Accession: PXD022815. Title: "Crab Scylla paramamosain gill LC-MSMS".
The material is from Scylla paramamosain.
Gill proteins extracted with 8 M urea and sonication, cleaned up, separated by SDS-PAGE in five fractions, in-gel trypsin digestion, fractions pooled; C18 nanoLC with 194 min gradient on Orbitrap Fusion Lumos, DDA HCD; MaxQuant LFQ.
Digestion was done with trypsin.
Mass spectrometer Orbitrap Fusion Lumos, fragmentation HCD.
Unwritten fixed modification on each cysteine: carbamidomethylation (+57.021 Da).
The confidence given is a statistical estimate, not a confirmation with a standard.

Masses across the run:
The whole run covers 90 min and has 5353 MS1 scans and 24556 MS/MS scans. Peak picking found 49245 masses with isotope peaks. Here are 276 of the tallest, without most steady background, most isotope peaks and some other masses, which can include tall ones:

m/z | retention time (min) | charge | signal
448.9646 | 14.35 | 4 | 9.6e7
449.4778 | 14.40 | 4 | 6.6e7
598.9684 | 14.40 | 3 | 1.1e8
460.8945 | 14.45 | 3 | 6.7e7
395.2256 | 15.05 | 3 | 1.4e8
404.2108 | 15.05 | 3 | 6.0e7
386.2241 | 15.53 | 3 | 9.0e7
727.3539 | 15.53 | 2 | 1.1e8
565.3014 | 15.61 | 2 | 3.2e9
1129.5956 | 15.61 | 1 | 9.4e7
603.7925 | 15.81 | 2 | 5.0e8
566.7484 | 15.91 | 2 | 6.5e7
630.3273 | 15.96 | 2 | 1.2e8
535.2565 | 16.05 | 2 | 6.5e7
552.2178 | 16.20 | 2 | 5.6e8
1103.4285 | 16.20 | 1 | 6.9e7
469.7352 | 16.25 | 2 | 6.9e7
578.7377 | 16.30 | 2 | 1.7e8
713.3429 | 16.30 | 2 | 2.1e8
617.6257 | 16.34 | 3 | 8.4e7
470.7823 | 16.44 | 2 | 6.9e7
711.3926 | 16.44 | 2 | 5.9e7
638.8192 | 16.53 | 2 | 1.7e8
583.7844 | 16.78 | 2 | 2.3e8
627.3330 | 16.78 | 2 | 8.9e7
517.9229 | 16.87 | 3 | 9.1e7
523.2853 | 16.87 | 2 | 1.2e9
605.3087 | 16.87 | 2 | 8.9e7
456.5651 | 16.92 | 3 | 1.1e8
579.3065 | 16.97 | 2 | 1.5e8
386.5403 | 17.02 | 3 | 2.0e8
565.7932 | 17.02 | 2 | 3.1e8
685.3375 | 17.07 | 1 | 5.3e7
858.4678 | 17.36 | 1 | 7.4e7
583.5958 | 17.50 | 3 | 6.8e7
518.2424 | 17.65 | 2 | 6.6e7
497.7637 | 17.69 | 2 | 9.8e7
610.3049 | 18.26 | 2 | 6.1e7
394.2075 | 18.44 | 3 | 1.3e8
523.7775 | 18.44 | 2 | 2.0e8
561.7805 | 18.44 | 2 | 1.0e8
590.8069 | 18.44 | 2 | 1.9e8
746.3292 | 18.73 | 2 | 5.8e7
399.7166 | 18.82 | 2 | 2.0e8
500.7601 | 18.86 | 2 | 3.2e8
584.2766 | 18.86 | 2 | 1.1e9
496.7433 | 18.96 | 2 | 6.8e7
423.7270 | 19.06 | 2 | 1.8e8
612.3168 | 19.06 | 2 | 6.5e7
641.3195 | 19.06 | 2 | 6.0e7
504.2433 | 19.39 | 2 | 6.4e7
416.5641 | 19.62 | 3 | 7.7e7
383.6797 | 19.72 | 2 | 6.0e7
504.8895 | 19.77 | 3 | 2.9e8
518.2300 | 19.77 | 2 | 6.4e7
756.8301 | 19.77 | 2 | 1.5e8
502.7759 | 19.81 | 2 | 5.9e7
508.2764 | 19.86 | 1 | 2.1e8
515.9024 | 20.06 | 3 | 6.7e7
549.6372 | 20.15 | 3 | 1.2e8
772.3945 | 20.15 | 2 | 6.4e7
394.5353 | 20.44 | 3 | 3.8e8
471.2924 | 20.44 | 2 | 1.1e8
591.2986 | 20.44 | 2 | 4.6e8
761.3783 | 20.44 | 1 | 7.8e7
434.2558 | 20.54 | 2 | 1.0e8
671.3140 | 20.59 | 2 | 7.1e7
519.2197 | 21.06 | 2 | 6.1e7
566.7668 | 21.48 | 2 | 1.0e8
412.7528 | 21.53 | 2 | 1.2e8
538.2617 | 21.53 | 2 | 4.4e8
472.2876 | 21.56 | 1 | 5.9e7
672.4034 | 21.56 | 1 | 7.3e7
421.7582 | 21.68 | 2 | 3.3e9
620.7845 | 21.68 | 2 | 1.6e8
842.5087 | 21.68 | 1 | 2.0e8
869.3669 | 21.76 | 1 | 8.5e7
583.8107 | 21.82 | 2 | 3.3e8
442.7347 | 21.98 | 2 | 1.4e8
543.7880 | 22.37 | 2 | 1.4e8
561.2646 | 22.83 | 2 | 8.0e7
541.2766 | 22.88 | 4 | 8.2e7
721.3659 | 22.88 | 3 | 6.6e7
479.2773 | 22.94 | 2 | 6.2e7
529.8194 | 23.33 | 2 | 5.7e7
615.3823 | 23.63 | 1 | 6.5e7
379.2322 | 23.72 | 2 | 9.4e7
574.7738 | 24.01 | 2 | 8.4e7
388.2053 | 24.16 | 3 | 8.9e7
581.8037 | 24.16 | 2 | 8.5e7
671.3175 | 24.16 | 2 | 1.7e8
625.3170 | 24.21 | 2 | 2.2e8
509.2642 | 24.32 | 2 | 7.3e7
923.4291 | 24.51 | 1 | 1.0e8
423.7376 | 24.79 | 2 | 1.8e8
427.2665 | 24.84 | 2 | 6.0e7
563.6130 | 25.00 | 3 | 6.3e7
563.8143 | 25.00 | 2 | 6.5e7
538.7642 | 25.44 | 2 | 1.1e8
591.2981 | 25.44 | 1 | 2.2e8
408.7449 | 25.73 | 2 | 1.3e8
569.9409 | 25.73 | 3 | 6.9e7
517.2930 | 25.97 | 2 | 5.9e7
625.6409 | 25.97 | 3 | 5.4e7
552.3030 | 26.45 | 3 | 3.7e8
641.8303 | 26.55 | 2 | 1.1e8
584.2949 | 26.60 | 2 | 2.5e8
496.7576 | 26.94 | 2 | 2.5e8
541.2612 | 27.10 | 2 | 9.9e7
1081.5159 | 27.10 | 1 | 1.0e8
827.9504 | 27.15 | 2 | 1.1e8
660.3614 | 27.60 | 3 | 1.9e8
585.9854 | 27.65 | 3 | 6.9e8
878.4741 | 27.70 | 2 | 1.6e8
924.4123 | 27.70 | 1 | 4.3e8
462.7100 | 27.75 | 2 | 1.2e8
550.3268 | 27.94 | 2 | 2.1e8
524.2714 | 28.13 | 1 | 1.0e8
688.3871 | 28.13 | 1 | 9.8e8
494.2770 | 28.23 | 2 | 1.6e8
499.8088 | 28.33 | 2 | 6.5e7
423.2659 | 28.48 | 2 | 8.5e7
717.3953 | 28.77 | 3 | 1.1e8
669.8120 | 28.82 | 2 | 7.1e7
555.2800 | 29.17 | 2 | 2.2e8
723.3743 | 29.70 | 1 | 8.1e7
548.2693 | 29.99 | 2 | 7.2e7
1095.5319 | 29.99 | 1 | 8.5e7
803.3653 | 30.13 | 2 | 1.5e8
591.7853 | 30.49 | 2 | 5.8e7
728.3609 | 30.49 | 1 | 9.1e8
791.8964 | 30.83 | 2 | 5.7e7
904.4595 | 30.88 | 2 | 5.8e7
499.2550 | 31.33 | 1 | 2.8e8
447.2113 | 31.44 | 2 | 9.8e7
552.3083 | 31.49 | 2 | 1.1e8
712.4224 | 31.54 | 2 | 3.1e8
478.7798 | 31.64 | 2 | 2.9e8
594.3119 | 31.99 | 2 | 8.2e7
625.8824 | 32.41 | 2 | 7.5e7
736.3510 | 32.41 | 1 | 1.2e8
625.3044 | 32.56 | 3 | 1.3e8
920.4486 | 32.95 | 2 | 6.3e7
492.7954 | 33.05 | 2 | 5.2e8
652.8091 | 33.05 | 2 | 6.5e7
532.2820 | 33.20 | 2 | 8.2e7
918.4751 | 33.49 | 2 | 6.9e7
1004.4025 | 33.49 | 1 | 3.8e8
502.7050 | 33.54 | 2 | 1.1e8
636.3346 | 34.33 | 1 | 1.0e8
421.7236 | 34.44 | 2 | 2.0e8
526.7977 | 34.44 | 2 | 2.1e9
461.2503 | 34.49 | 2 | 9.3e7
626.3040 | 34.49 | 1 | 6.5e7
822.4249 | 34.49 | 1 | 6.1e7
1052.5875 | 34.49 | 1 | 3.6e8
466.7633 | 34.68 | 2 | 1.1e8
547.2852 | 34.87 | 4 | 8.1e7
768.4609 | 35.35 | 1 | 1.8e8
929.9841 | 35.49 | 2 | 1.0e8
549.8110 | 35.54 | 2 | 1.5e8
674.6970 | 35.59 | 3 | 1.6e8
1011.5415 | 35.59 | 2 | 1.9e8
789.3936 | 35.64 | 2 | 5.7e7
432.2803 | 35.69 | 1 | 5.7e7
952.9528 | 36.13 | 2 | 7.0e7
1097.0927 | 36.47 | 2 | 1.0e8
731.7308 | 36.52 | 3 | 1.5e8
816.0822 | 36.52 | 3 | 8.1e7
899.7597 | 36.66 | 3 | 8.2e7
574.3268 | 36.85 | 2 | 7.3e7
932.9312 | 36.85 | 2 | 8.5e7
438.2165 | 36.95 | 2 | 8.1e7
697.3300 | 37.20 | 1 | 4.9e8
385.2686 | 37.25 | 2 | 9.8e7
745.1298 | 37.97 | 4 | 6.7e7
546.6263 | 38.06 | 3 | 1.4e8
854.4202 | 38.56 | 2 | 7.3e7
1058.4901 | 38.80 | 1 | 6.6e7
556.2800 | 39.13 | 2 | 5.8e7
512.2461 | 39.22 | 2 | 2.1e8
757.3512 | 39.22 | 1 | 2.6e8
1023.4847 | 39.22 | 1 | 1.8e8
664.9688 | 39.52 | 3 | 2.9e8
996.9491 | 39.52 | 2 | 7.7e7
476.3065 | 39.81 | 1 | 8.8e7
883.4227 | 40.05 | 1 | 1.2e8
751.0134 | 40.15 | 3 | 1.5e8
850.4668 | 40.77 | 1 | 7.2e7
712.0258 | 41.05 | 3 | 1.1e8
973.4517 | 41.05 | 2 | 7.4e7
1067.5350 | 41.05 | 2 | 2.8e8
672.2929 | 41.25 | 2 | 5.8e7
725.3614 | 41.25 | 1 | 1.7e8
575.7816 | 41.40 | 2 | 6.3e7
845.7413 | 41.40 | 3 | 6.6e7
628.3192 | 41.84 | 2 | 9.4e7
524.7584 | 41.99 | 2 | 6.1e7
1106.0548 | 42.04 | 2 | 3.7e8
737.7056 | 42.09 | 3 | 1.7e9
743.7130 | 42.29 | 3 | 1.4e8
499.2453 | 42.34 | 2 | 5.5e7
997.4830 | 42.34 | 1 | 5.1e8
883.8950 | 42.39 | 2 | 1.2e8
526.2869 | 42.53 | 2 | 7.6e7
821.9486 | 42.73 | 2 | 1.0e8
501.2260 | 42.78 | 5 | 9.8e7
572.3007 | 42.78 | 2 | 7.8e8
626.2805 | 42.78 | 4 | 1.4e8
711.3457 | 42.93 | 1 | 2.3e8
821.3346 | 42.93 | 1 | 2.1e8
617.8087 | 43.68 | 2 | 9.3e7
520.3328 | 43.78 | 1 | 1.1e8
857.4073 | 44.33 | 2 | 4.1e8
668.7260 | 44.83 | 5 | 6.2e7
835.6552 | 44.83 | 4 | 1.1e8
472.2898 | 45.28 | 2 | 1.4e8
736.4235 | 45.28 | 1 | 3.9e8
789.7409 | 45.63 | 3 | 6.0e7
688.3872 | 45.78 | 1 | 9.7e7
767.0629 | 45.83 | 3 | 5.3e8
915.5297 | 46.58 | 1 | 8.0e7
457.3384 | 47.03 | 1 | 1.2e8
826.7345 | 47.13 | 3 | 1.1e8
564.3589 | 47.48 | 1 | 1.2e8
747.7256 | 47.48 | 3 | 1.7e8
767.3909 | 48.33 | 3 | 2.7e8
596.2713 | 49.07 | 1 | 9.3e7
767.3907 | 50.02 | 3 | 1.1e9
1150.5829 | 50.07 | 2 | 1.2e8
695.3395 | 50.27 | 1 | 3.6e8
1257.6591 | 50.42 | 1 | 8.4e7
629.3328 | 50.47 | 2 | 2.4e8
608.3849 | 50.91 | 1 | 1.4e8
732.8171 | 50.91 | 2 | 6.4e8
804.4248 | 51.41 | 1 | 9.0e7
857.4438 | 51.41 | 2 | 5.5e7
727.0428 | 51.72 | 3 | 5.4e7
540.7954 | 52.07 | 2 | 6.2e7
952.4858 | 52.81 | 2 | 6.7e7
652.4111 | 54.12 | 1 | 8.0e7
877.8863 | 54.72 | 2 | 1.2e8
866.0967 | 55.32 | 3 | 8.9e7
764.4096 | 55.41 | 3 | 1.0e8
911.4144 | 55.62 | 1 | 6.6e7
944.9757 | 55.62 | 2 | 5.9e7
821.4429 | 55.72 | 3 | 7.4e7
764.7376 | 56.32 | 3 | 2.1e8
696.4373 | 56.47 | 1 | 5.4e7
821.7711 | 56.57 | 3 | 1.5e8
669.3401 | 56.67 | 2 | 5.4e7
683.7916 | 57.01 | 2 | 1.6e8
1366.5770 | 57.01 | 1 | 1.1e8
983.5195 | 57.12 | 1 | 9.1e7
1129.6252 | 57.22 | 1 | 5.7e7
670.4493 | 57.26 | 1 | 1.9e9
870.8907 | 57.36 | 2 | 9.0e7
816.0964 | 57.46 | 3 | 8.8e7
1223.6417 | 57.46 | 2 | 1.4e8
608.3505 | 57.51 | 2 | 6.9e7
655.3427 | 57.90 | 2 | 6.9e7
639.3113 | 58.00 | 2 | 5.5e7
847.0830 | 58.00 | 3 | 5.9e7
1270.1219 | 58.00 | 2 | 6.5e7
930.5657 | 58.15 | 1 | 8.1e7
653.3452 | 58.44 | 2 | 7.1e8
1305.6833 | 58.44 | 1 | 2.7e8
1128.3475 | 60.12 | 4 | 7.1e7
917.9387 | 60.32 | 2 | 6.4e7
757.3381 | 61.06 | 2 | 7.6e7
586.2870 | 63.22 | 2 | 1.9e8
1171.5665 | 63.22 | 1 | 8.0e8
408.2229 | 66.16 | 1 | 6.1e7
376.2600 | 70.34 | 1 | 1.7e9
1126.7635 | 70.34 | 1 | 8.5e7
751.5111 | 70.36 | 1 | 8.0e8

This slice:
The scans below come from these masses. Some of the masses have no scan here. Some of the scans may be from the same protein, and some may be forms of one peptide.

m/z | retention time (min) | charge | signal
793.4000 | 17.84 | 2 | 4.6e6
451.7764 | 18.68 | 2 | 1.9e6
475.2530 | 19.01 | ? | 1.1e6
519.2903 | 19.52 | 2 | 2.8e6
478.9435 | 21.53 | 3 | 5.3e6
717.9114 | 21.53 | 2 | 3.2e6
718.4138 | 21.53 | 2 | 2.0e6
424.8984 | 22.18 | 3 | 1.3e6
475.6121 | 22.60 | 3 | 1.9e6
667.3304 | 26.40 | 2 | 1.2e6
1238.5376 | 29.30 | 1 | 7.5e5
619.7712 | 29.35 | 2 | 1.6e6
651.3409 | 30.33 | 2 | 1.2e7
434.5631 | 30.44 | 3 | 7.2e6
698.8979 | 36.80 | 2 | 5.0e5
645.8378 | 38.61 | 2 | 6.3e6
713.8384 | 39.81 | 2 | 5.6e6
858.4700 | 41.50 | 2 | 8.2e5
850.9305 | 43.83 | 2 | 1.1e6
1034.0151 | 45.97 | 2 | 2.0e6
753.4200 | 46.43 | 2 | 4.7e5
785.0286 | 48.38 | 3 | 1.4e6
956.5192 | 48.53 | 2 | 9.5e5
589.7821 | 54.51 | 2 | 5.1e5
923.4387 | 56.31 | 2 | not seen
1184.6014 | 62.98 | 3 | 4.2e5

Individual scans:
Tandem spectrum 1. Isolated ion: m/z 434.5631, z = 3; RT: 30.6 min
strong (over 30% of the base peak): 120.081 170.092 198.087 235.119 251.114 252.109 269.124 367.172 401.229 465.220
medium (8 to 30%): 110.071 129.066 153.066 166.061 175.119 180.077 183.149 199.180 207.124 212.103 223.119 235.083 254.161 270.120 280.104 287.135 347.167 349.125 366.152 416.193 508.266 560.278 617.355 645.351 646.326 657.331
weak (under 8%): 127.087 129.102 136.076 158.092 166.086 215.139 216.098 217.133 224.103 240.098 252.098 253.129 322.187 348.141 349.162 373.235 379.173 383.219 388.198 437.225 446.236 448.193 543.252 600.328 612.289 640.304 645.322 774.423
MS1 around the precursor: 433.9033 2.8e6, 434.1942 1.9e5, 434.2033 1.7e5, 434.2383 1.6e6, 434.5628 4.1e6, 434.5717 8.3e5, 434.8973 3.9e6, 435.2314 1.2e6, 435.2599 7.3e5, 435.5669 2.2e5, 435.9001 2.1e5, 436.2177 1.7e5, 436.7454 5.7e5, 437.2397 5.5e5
Call: RPFPFPNVGDR (0.99)
From: Collagen IV NC1 domain-containing protein (O3P69_006572, A0AAW0U336)
Peak assignments:
y1	175.119
y3	347.167
y4	446.236
y5	560.278
y6	657.331
b2	254.161
b3	401.229
b5	645.351
y1-NH3	158.092
y5-NH3	543.252
y6-NH3	640.304
b3-H2O	383.219
a3	373.235
a5	617.355
imm F	120.081

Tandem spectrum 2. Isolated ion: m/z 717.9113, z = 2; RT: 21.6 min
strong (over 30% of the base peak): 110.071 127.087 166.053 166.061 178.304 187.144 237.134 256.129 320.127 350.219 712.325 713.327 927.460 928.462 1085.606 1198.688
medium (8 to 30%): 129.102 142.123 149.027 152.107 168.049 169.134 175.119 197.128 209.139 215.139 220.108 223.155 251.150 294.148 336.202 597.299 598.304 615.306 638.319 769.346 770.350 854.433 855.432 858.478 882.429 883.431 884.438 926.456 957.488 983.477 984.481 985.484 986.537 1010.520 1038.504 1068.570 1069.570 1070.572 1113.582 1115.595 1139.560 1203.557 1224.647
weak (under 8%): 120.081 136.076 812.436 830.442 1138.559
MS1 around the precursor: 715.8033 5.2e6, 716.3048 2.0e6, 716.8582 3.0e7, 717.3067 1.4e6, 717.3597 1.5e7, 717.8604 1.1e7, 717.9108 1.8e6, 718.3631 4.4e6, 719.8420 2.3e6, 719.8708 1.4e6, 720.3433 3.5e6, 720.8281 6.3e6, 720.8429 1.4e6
Call: VHIVQNQSLGLAR (0.90)
From: Uncharacterized protein (D2DSX2)
Peak assignments:
y1	175.119
y8	858.478
y9	986.537
y10	1085.606
y11	1198.688
b2	237.134
b3	350.219
y10-NH3	1068.570
a2	209.139
imm H	110.071
y10-NH3 isotope	1069.570

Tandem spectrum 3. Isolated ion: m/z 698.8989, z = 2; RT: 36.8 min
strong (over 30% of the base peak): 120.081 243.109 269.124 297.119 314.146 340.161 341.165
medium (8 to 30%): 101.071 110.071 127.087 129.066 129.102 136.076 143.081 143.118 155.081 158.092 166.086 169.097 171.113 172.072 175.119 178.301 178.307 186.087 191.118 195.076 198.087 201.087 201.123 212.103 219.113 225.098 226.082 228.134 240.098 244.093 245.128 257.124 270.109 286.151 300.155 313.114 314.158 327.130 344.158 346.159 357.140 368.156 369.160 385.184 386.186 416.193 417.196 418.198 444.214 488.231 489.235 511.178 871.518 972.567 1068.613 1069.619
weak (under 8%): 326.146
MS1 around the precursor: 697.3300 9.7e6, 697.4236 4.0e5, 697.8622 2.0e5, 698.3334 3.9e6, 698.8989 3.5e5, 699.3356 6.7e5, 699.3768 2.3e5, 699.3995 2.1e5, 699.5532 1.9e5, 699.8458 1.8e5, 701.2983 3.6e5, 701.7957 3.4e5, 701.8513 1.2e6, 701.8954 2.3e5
Call: no confident match

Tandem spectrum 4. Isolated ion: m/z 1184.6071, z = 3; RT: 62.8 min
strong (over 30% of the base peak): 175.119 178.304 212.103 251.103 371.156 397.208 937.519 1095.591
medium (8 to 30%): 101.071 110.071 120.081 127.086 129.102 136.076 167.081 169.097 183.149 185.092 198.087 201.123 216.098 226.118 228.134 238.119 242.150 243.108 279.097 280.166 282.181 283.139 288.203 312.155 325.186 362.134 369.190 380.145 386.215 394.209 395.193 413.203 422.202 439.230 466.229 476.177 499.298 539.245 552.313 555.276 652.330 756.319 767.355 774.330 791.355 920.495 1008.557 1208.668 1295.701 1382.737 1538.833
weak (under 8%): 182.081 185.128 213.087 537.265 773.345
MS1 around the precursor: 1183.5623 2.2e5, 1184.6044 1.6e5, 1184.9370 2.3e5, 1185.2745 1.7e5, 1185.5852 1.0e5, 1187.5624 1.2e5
Call: DYTNPSLPTGDPALDSALAIGVSSISAPNLNLPNR via the M+1 peak (0.90)
From: RRM domain-containing protein (O3P69_020050, A0AAW0TKU6)
Peak assignments:
y1	175.119
y3	386.215
y4	499.298
y8	937.519
y9	1008.557
y10	1095.591
y11	1208.668
y12	1295.701
y13	1382.737
y15	1538.833
b2	279.097
b3	380.145
b7	791.355
y3-NH3	369.190
y8-NH3	920.495
b3-H2O	362.134
b4-H2O	476.177
b7-H2O	773.345
b7-NH3	774.330
a2	251.103
PS-H2O internal	167.081
PA internal	169.097
PS internal	185.092
AL internal	185.128
TN-H2O internal	198.087
SL internal	201.123
NP internal	212.103
DP internal	213.087
TN internal	216.098
NL internal	228.134
AIG internal	242.150
PAL internal	282.181
APN internal	283.139
PNL internal	325.186
PTGD internal	371.156
DPAL internal	397.208
PNLN internal	439.230
PTGDPA internal	539.245
PNLNL internal	552.313
PALDSA internal	555.276
imm Y	136.076

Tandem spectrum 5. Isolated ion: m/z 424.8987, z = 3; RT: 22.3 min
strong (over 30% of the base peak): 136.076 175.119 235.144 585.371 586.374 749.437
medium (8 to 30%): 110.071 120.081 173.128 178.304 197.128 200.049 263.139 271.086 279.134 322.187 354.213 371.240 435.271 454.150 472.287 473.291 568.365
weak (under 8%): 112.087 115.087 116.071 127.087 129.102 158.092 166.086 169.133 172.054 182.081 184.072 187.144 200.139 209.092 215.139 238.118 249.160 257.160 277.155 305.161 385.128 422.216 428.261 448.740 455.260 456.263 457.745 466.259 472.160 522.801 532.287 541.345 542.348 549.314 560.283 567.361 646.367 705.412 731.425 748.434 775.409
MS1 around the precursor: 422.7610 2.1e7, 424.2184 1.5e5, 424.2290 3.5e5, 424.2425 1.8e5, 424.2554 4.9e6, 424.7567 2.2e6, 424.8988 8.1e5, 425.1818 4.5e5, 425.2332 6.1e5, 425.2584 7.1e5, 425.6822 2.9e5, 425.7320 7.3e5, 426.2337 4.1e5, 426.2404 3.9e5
Call: NNLREPNLFR (0.99)
From: Uncharacterized protein (D2DSX2)
Peak assignments:
y1	175.119
y2	322.187
y3	435.271
y4	549.314
y5	646.367
y6	775.409
y7²⁺	466.259
y8²⁺	522.801
y1-NH3	158.092
y2-NH3	305.161
y4-NH3	532.287
y7-NH3²⁺	457.745
imm R-NH3	112.087
imm F	120.081

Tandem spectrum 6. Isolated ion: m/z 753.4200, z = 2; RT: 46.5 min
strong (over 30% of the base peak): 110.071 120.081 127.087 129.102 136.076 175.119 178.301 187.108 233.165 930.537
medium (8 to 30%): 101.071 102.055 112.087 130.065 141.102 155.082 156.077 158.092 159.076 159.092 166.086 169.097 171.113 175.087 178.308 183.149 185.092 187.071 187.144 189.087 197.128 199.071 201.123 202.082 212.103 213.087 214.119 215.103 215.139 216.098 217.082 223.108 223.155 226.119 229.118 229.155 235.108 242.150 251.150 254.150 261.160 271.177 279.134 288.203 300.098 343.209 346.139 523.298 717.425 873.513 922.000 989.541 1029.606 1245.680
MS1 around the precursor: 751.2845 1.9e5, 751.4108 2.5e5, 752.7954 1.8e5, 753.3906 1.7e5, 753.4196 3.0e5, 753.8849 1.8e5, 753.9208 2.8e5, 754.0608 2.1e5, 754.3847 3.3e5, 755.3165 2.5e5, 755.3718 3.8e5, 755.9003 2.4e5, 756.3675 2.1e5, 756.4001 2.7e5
Call: LFSEVGGVSTIQLR (0.99)
From: Peroxinectin (O3P69_008672, A0AAW0SLS0)
Peak assignments:
y1	175.119
y2	288.203
y6	717.425
y8	873.513
y9	930.537
y10	1029.606
y12	1245.680
b2	261.160
y1-NH3	158.092
y2-NH3	271.177
a2	233.165
VGG internal	214.119
imm Q	101.071
imm E	102.055
imm R-NH3	112.087
imm F	120.081

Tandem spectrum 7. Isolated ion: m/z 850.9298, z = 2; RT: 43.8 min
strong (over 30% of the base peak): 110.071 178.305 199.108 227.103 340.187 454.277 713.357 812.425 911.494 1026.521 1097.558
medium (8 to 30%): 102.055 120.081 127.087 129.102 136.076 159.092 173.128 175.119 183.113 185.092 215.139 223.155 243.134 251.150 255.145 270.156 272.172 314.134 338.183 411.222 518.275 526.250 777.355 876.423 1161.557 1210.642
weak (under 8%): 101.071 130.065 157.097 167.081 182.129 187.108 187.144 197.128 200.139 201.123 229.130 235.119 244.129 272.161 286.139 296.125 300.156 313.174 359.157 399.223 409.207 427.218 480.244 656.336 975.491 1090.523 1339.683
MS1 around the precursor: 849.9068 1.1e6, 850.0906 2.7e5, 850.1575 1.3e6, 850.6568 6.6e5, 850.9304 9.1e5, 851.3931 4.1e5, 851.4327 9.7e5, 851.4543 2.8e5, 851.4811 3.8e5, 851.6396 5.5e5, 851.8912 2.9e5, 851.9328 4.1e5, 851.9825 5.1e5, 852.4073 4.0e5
Call: LSPELADVVGSDVM(+15.99)PR (0.90)
From: Upstream activation factor subunit spp27 (O3P69_018096, A0AAW0TJD5)
Peak assignments:
y1	175.119
y2	272.172
y4	518.275
y7	777.355
y8	876.423
y9	975.491
y10	1090.523
y11	1161.557
b2	201.123
b4	427.218
y2-NH3	255.145
y4-CH4SO	454.277
y6-CH4SO	656.336
y7-CH4SO	713.357
y8-CH4SO	812.425
y9-CH4SO	911.494
y10-CH4SO	1026.521
y11-CH4SO	1097.558
y12-CH4SO	1210.642
y13-CH4SO	1339.683
b2-H2O	183.113
b4-H2O	409.207
a2	173.128
a4	399.223
imm E	102.055

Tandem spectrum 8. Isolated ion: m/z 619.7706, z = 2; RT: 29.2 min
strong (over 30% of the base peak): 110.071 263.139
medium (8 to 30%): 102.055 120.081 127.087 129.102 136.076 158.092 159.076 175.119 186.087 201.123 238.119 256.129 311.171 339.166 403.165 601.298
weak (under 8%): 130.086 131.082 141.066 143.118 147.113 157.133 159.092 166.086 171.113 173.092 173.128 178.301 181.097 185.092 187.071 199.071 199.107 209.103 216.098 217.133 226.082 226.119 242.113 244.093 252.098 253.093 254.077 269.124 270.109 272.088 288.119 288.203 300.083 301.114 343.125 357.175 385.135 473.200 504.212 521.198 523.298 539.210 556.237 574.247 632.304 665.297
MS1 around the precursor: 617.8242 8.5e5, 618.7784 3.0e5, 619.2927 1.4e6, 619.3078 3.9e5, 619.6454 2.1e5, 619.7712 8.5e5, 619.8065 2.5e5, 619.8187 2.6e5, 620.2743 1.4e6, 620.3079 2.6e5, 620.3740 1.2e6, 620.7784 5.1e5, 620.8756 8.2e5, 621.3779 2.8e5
Call: TGENATPTGM(+15.99)PF (0.98)
From: RRM domain-containing protein (O3P69_020050, A0AAW0TKU6)
Peak assignments:
y1	166.086
y2	263.139
y6	665.297
b2	159.076
b3	288.119
b5	473.200
b6	574.247
y6-CH4SO	601.298
b2-H2O	141.066
b3-H2O	270.109
b4-NH3	385.135
b6-H2O	556.237
a2	131.082
PTG-H2O internal	238.119
PTG internal	256.129
GEN internal	301.114
TPTG internal	357.175
PTGM(+15.99) internal	403.165
imm E	102.055
imm F	120.081

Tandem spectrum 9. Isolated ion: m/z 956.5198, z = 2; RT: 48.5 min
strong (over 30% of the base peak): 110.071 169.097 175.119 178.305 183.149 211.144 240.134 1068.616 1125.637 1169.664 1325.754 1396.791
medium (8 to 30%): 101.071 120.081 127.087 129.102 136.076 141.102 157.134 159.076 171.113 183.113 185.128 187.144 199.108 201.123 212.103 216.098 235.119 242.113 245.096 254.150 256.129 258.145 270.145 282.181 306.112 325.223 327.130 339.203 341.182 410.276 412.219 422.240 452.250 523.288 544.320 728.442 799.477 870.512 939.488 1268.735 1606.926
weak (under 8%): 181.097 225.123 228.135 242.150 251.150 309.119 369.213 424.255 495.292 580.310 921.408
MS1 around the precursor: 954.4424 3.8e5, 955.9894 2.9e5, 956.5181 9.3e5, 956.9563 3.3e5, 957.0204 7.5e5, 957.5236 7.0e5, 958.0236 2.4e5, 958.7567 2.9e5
Call: TGM(+15.99)PLAGVTPTAAALGAAGIR (0.99)
From: RRM domain-containing protein (O3P69_020050, A0AAW0TKU6)
Peak assignments:
y1	175.119
y6	544.320
y8	728.442
y9	799.477
y10	870.512
y12	1068.616
y13	1169.664
y14	1268.735
y15	1325.754
y16	1396.791
y18	1606.926
b2	159.076
b3	306.112
b3-CH4SO	242.113
b5-CH4SO	452.250
b6-CH4SO	523.288
b7-CH4SO	580.310
AGV internal	228.135
GVT-H2O internal	240.134
LAG internal	242.150
GVT internal	258.145
PTA internal	270.145
PLA internal	282.181
PLAG internal	339.203
PTAA internal	341.182
PTAAA internal	412.219

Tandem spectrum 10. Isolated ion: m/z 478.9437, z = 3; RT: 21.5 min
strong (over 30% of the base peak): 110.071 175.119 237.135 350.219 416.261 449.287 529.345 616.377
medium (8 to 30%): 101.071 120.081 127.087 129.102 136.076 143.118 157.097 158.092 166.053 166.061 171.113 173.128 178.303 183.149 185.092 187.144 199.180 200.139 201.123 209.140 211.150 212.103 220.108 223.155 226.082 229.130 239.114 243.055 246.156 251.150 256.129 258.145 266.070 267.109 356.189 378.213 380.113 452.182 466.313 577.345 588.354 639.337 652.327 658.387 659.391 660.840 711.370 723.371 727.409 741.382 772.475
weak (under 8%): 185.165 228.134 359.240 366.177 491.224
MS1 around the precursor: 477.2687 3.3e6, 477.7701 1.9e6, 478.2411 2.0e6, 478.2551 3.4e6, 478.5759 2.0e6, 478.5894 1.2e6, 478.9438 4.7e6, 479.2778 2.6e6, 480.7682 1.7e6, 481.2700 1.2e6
The same neutral mass as scan 2, at another charge and at about the same time. Shared peaks include that scan's b2, b3 and y1.
Call: VHIVQNQSLGLAR (0.99)
From: Uncharacterized protein (D2DSX2)
Peak assignments:
y1	175.119
y2	246.156
y3	359.240
y4	416.261
y5	529.345
y6	616.377
b2	237.135
b3	350.219
b4	449.287
b5	577.345
y1-NH3	158.092
y2-NH3	229.130
y7-NH3	727.409
a2	209.140
LG-CO internal	143.118
LG internal	171.113
SL-CO internal	173.128
VQ-CO internal	200.139
SL internal	201.123
HI-CO internal	223.155
VQ internal	228.134
HI internal	251.150
SLG internal	258.145
imm Q	101.071
imm H	110.071

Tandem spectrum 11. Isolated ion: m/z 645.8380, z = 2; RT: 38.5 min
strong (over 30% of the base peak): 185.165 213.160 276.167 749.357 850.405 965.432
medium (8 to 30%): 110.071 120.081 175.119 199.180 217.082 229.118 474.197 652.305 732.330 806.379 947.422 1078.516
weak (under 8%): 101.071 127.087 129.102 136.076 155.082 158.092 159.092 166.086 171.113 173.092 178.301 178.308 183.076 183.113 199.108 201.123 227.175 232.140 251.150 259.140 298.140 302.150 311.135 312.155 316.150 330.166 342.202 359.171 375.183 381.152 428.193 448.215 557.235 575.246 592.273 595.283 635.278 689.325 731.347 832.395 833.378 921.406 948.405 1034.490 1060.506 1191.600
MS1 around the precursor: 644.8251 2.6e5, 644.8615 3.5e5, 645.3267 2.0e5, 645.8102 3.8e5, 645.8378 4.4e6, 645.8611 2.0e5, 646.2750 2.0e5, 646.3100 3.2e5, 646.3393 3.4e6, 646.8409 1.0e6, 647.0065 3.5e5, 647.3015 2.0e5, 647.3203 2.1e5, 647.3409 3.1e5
Call: VLIDTPGFGDTR (0.99)
From: AAA+ ATPase domain-containing protein (O3P69_001447, A0AAW0V2K9)
Peak assignments:
y1	175.119
y2	276.167
y4	448.215
y5	595.283
y6	652.305
y7	749.357
y7²⁺	375.183
y8	850.405
y9	965.432
y10	1078.516
y11	1191.600
b2	213.160
y1-NH3	158.092
y2-NH3	259.140
y6-NH3	635.278
y7-H2O	731.347
y7-NH3	732.330
y8-H2O	832.395
y8-NH3	833.378
y9-H2O	947.422
y9-NH3	948.405
y10-H2O	1060.506
a2	185.165
PG-CO internal	127.087
PG internal	155.082
TP-CO internal	171.113
TP internal	199.108
LI-CO internal	199.180
ID-CO internal	201.123
DT internal	217.082
LI internal	227.175
ID internal	229.118
PGF internal	302.150
IDT-H2O internal	312.155
IDT internal	330.166
LID internal	342.202
PGFG internal	359.171
PGFGD internal	474.197
PGFGDT internal	575.246
imm F	120.081

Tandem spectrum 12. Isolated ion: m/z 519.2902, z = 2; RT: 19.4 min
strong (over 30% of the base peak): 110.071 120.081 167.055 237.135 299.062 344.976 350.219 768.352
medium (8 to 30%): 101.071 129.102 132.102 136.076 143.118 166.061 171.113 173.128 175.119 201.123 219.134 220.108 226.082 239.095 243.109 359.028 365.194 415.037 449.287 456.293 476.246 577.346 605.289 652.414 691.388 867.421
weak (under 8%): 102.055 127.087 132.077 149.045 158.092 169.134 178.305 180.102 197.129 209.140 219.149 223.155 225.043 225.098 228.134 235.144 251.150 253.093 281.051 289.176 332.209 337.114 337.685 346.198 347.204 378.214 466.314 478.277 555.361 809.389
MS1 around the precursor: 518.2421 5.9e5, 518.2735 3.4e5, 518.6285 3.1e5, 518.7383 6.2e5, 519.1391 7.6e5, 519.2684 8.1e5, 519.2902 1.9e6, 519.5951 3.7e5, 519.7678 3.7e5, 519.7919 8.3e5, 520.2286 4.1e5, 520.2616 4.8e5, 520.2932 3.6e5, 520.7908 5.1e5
Against scan 10, this peptide measures about 397.24 Da lighter. The peaks in common include that scan's b2, b3, b4 and b5. Shifted by that mass: scan 10's y5 to 132.102 (y1 here), y6 to 219.134 (y2 here).
Call: VHIVQNQSL (0.99)
From: Uncharacterized protein (D2DSX2)
Peak assignments:
y1	132.102
y2	219.134
b2	237.135
b3	350.219
b4	449.287
b5	577.346
b5²⁺	289.176
b6	691.388
b6²⁺	346.198
y2-H2O	201.123
b3-H2O	332.209
b6-NH3²⁺	337.685
a2	209.140
HIVQ internal	478.277
imm Q	101.071
imm H	110.071

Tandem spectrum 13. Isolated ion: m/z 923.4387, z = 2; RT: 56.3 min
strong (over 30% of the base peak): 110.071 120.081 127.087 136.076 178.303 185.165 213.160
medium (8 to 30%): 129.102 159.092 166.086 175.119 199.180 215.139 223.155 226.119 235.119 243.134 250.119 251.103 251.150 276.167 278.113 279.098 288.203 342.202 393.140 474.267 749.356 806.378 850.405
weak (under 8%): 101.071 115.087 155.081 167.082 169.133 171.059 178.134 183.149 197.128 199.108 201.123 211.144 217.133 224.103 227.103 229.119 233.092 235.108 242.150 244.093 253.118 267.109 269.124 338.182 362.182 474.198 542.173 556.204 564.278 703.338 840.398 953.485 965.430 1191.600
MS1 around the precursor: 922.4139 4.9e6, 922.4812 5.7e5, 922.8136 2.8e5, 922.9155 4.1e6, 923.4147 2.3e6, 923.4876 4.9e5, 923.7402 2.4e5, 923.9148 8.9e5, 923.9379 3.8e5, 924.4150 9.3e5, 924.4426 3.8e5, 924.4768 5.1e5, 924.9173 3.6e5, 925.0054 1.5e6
Against scan 11, this peptide measures about 555.20 Da heavier. Shared peaks include scan 11's y1, y2, y7, y8, y9 and y11.
Call: DYNYVLIDTPGFGDTR (0.99)
From: AAA+ ATPase domain-containing protein (O3P69_001447, A0AAW0V2K9)
Peak assignments:
y1	175.119
y2	276.167
y7	749.356
y8	850.405
y9	965.430
y11	1191.600
b2	279.098
b3	393.140
b4	556.204
a2	251.103
LID internal	342.202
PGFGD internal	474.198
imm F	120.081
imm Y	136.076

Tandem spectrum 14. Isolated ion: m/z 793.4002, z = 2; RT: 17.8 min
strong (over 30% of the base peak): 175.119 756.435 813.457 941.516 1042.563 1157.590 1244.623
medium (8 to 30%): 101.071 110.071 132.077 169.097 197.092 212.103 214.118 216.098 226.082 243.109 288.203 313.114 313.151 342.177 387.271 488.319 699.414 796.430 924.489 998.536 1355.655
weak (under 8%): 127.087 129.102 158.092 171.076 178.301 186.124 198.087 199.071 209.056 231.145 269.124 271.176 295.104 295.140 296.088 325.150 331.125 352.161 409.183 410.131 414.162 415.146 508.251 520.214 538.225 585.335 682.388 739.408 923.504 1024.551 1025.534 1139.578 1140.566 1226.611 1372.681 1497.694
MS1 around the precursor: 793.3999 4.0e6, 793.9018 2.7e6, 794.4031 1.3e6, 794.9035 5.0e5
Call: VNQSDTQGGPNTVLR (0.99)
From: RRM domain-containing protein (O3P69_020050, A0AAW0TKU6)
Peak assignments:
y1	175.119
y2	288.203
y3	387.271
y4	488.319
y6	699.414
y7	756.435
y8	813.457
y9	941.516
y10	1042.563
y11	1157.590
y12	1244.623
y13	1372.681
b2	214.118
b3	342.177
y1-NH3	158.092
y2-NH3	271.176
y5-NH3	585.335
y6-NH3	682.388
y7-NH3	739.408
y8-NH3	796.430
y9-H2O	923.504
y9-NH3	924.489
y10-H2O	1024.551
y10-NH3	1025.534
y11-H2O	1139.578
y11-NH3	1140.566
y12-H2O	1226.611
y13-NH3	1355.655
b2-NH3	197.092
b3-NH3	325.150
a2	186.124
QS-H2O internal	198.087
PN internal	212.103
QS internal	216.098
NQ internal	243.109
GPN internal	269.124
PNT-H2O internal	295.140
QSD-H2O internal	313.114
PNT internal	313.151
QSD internal	331.125
imm Q	101.071

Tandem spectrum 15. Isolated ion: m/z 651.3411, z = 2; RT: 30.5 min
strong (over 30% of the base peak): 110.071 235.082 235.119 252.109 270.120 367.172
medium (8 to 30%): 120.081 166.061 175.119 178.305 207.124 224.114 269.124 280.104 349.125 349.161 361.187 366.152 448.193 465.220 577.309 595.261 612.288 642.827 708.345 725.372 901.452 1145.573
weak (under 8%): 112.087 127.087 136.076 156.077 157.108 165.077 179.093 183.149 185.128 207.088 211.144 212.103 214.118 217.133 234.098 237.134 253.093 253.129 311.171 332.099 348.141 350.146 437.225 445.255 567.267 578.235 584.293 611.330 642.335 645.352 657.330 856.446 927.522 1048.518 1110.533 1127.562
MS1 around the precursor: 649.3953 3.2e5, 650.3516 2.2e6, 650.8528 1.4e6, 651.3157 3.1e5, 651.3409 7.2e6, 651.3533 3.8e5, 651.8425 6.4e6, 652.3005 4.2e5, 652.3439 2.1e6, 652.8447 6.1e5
The same neutral mass as scan 1, at another charge and at about the same time. The peaks in common include that scan's b5, y1 and y6.
Call: RPFPFPNVGDR (0.99)
From: Collagen IV NC1 domain-containing protein (O3P69_006572, A0AAW0U336)
Peak assignments:
y1	175.119
y6	657.330
y8	901.452
y9	1048.518
y10	1145.573
b5	645.352
b7	856.446
b10	1127.562
y1-H2O	157.108
b2-NH3	237.134
b6-NH3	725.372
b10-NH3	1110.533
prec-H2O²⁺	642.335
prec-NH3²⁺	642.827
imm R-NH3	112.087
imm F	120.081

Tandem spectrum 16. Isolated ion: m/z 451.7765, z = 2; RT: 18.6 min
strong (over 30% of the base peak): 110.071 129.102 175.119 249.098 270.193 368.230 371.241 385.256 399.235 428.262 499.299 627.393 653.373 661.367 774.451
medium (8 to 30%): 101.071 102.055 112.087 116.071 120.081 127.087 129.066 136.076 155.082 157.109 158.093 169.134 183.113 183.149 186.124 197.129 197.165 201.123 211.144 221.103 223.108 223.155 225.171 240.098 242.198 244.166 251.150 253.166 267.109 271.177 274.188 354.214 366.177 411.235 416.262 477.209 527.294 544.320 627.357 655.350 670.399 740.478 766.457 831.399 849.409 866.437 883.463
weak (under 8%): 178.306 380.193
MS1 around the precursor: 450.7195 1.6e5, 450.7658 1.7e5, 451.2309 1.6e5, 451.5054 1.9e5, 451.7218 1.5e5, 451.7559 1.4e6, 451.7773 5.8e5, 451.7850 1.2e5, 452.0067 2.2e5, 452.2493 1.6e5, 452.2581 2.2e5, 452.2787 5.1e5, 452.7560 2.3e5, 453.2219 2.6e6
Call: KFLEPLR (0.70)
From: Uncharacterized protein (O3P69_005000, A0AAW0UDG7), if the peptide is right
Peak assignments:
y1	175.119
y3	385.256
y5	627.393
y6	774.451
y1-H2O	157.109
y1-NH3	158.093
y2-H2O	270.193
y2-NH3	271.177
y3-NH3	368.230
b3-H2O	371.241
imm E	102.055
imm R-NH3	112.087
imm F	120.081

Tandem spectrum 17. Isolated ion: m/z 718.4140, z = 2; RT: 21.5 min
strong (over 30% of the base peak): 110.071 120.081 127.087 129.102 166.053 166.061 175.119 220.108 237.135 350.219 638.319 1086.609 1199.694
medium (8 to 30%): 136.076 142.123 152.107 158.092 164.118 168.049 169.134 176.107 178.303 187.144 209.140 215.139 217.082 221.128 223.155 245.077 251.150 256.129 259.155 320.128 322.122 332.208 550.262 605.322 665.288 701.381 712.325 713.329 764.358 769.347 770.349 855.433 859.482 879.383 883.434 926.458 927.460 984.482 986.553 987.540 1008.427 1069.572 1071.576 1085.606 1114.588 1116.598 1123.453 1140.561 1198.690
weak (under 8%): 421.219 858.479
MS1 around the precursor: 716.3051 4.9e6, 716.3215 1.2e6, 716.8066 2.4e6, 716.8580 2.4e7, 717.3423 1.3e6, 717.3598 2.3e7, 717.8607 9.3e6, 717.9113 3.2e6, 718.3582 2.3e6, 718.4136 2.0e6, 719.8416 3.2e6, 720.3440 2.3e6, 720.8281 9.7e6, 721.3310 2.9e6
Call: VHIVQNQSLGLAR via the M+1 peak (0.85)
From: Uncharacterized protein (D2DSX2)
Peak assignments:
y1	175.119
y8	858.479
y10	1085.606
y11	1198.690
b2	237.135
b3	350.219
y1-NH3	158.092
b3-H2O	332.208
a2	209.140
imm H	110.071
y8 isotope	859.482
y10 isotope	1086.609
y11 isotope	1199.694

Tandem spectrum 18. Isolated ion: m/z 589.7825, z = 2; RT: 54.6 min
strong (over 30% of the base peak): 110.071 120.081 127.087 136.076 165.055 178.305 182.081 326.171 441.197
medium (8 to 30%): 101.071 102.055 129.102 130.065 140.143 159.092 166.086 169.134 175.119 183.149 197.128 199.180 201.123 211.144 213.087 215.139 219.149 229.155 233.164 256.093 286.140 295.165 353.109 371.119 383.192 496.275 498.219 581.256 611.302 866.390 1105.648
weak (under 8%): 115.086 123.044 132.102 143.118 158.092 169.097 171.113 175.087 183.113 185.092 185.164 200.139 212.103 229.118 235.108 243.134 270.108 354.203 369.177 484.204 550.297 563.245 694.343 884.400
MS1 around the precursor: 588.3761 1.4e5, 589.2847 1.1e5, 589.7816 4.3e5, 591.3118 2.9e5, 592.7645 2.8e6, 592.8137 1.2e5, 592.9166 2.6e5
Call: IGDPLDDGTLY (0.99)
From: aldehyde dehydrogenase (NAD(+)) (O3P69_015102, A0AAW0T4V3)
Peak assignments:
y1	182.081
y2	295.165
b2	171.113
b3	286.140
b4	383.192
b5	496.275
b6	611.302
b9	884.400
b9-H2O	866.390
a2	143.118
GDP internal	270.108
DPL internal	326.171
DPLD internal	441.197
PLDDG internal	498.219
imm Y	136.076

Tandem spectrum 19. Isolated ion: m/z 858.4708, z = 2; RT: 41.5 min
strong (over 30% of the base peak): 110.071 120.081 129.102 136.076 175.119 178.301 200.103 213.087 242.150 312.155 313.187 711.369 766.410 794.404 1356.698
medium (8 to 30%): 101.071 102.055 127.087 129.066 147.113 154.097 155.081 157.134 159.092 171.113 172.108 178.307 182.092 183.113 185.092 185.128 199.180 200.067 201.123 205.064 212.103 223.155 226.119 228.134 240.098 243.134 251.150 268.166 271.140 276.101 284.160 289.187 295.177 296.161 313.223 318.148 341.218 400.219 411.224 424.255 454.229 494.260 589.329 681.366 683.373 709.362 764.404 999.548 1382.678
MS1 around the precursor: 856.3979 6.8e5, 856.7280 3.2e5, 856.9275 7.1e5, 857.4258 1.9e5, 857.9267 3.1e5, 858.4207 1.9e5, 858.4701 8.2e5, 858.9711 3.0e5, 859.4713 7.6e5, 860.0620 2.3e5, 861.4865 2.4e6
Call: QALIQYPDVVTAQAAK (0.75)
From: RRM domain-containing protein (O3P69_020050, A0AAW0TKU6), if the peptide is right
Peak assignments:
y1	147.113
y3	289.187
y6	589.329
y10	999.548
b2	200.103
b3	313.187
y1-H2O	129.102
y2-NH3	201.123
y4-NH3	400.219
b2-H2O	182.092
b3-H2O	295.177
b3-NH3	296.161
a1	101.071
a2	172.108
AQA internal	271.140
PDV internal	312.155
PDVV internal	411.224
imm Y	136.076

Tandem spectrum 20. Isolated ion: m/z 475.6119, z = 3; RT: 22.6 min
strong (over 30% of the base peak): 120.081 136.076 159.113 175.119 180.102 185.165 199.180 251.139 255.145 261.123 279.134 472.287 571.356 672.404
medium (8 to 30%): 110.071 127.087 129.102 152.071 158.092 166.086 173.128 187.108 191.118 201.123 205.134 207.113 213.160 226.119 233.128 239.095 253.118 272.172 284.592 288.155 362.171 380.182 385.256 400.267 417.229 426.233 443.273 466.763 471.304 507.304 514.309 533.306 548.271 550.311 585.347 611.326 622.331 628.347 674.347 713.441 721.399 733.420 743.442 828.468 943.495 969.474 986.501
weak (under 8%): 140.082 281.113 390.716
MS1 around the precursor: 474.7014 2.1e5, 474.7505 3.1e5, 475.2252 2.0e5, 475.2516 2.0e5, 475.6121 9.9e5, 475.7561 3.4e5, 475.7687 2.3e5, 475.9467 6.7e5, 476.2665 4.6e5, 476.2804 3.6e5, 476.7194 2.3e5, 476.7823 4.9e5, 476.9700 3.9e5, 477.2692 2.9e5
Call: no confident match

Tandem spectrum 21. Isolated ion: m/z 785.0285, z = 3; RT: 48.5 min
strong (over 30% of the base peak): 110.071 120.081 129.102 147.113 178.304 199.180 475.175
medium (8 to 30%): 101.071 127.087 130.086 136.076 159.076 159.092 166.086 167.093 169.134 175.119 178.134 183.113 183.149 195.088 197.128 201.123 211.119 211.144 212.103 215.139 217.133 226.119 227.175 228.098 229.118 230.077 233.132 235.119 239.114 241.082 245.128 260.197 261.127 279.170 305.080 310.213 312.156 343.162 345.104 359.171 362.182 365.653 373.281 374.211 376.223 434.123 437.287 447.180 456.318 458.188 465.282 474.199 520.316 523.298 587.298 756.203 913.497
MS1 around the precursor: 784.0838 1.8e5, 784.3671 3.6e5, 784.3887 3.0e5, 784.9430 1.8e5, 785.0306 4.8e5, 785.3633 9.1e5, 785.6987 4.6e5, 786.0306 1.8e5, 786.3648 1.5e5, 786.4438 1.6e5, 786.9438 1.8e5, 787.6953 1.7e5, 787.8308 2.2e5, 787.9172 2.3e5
Call: no peptide assigned

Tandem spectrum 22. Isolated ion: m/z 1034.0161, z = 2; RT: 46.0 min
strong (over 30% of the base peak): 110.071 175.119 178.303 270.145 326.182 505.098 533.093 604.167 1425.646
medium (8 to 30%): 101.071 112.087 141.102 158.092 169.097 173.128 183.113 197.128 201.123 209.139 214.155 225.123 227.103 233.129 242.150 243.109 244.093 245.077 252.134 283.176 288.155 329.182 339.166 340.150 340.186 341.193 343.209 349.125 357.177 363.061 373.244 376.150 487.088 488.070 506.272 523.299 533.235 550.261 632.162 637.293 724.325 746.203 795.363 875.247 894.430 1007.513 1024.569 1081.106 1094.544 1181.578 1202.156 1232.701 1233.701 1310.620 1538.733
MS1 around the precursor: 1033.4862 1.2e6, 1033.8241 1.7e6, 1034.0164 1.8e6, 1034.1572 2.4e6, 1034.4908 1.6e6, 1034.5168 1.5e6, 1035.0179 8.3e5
Call: ISSIQIDESSIVASSPYDR (0.99)
From: Uncharacterized protein (D2DSX2)
Peak assignments:
y1	175.119
y4	550.261
y5	637.293
y6	724.325
y7	795.363
y8	894.430
y9	1007.513
y10	1094.544
y11	1181.578
y12	1310.620
y13	1425.646
y14	1538.733
b2	201.123
b3	288.155
y1-NH3	158.092
y4-NH3	533.235
b2-H2O	183.113
b3-H2O	270.145
a2	173.128
SIQ internal	329.182
QID internal	357.177
PYD internal	376.150
imm Q	101.071
imm R-NH3	112.087

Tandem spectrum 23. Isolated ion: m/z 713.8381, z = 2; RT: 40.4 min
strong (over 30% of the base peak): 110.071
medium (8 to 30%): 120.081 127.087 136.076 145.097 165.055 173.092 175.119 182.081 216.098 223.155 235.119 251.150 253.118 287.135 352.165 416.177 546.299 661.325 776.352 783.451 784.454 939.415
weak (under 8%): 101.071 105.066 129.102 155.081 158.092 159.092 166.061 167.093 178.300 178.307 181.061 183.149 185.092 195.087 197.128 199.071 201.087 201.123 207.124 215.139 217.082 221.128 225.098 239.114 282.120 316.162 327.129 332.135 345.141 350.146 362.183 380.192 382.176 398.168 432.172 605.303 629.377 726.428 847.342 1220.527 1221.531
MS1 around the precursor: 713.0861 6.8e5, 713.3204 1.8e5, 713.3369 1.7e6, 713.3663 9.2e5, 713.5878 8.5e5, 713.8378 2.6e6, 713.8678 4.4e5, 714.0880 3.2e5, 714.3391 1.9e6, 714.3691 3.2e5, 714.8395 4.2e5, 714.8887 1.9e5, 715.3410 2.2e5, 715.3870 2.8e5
Call: SQAESQTDLITAY (0.99)
From: AAA+ ATPase domain-containing protein (O3P69_001447, A0AAW0V2K9)
Peak assignments:
y1	182.081
y2	253.118
b2	216.098
b3	287.135
b4	416.177
b8	847.342
b2-NH3	199.071
b4-H2O	398.168
imm Q	101.071
imm Y	136.076

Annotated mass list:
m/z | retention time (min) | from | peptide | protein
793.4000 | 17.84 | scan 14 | VNQSDTQGGPNTVLR | RRM domain-containing protein (A0AAW0TKU6)
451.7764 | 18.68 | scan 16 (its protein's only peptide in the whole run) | KFLEPLR (uncertain) | Uncharacterized protein (A0AAW0UDG7), if the peptide is right (rests on one peptide)
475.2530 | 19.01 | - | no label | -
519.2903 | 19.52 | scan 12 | VHIVQNQSL | Uncharacterized protein (D2DSX2)
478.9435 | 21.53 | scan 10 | VHIVQNQSLGLAR | Uncharacterized protein (D2DSX2)
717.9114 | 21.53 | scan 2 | VHIVQNQSLGLAR | Uncharacterized protein (D2DSX2)
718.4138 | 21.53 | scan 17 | VHIVQNQSLGLAR via the M+1 peak | Uncharacterized protein (D2DSX2)
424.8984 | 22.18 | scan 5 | NNLREPNLFR | Uncharacterized protein (D2DSX2)
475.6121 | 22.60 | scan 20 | no label | -
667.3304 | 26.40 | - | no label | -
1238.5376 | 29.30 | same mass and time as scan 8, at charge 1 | TGENATPTGM(+15.99)PF | RRM domain-containing protein (A0AAW0TKU6)
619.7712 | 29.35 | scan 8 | TGENATPTGM(+15.99)PF | RRM domain-containing protein (A0AAW0TKU6)
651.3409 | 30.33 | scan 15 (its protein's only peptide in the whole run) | RPFPFPNVGDR | Collagen IV NC1 domain-containing protein (A0AAW0U336) (rests on one peptide)
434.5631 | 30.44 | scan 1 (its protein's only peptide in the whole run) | RPFPFPNVGDR | Collagen IV NC1 domain-containing protein (A0AAW0U336) (rests on one peptide)
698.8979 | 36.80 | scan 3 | no label | -
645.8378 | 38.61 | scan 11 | VLIDTPGFGDTR | AAA+ ATPase domain-containing protein (A0AAW0V2K9)
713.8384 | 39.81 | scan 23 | SQAESQTDLITAY | AAA+ ATPase domain-containing protein (A0AAW0V2K9)
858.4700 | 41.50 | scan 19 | QALIQYPDVVTAQAAK (uncertain) | RRM domain-containing protein (A0AAW0TKU6), if the peptide is right
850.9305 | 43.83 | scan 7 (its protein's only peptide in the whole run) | LSPELADVVGSDVM(+15.99)PR | Upstream activation factor subunit spp27 (A0AAW0TJD5) (rests on one peptide)
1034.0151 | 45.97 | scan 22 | ISSIQIDESSIVASSPYDR | Uncharacterized protein (D2DSX2)
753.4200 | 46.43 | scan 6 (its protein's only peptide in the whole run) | LFSEVGGVSTIQLR | Peroxinectin (A0AAW0SLS0) (rests on one peptide)
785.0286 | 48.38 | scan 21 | no label | -
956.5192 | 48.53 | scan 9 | TGM(+15.99)PLAGVTPTAAALGAAGIR | RRM domain-containing protein (A0AAW0TKU6)
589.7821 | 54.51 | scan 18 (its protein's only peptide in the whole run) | IGDPLDDGTLY | aldehyde dehydrogenase (NAD(+)) (A0AAW0T4V3) (rests on one peptide)
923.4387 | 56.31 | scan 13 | DYNYVLIDTPGFGDTR | AAA+ ATPase domain-containing protein (A0AAW0V2K9)
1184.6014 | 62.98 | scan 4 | DYTNPSLPTGDPALDSALAIGVSSISAPNLNLPNR via the M+1 peak | RRM domain-containing protein (A0AAW0TKU6)

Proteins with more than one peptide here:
- Scans 2, 5, 10, 12, 17 and 22: 4 peptides of Uncharacterized protein (D2DSX2). These scans cover residues 1-13 and 28-56 of its 227 residues.
- Scans 4, 8, 9 and 14: 4 peptides of RRM domain-containing protein (O3P69_020050, A0AAW0TKU6). These scans cover residues 267-281 and 370-437 of its 670 residues. Scan 19 may belong here too.
- Scans 11, 13 and 23: 3 peptides of AAA+ ATPase domain-containing protein (O3P69_001447, A0AAW0V2K9). These scans cover residues 169-181 and 192-207 of its 290 residues.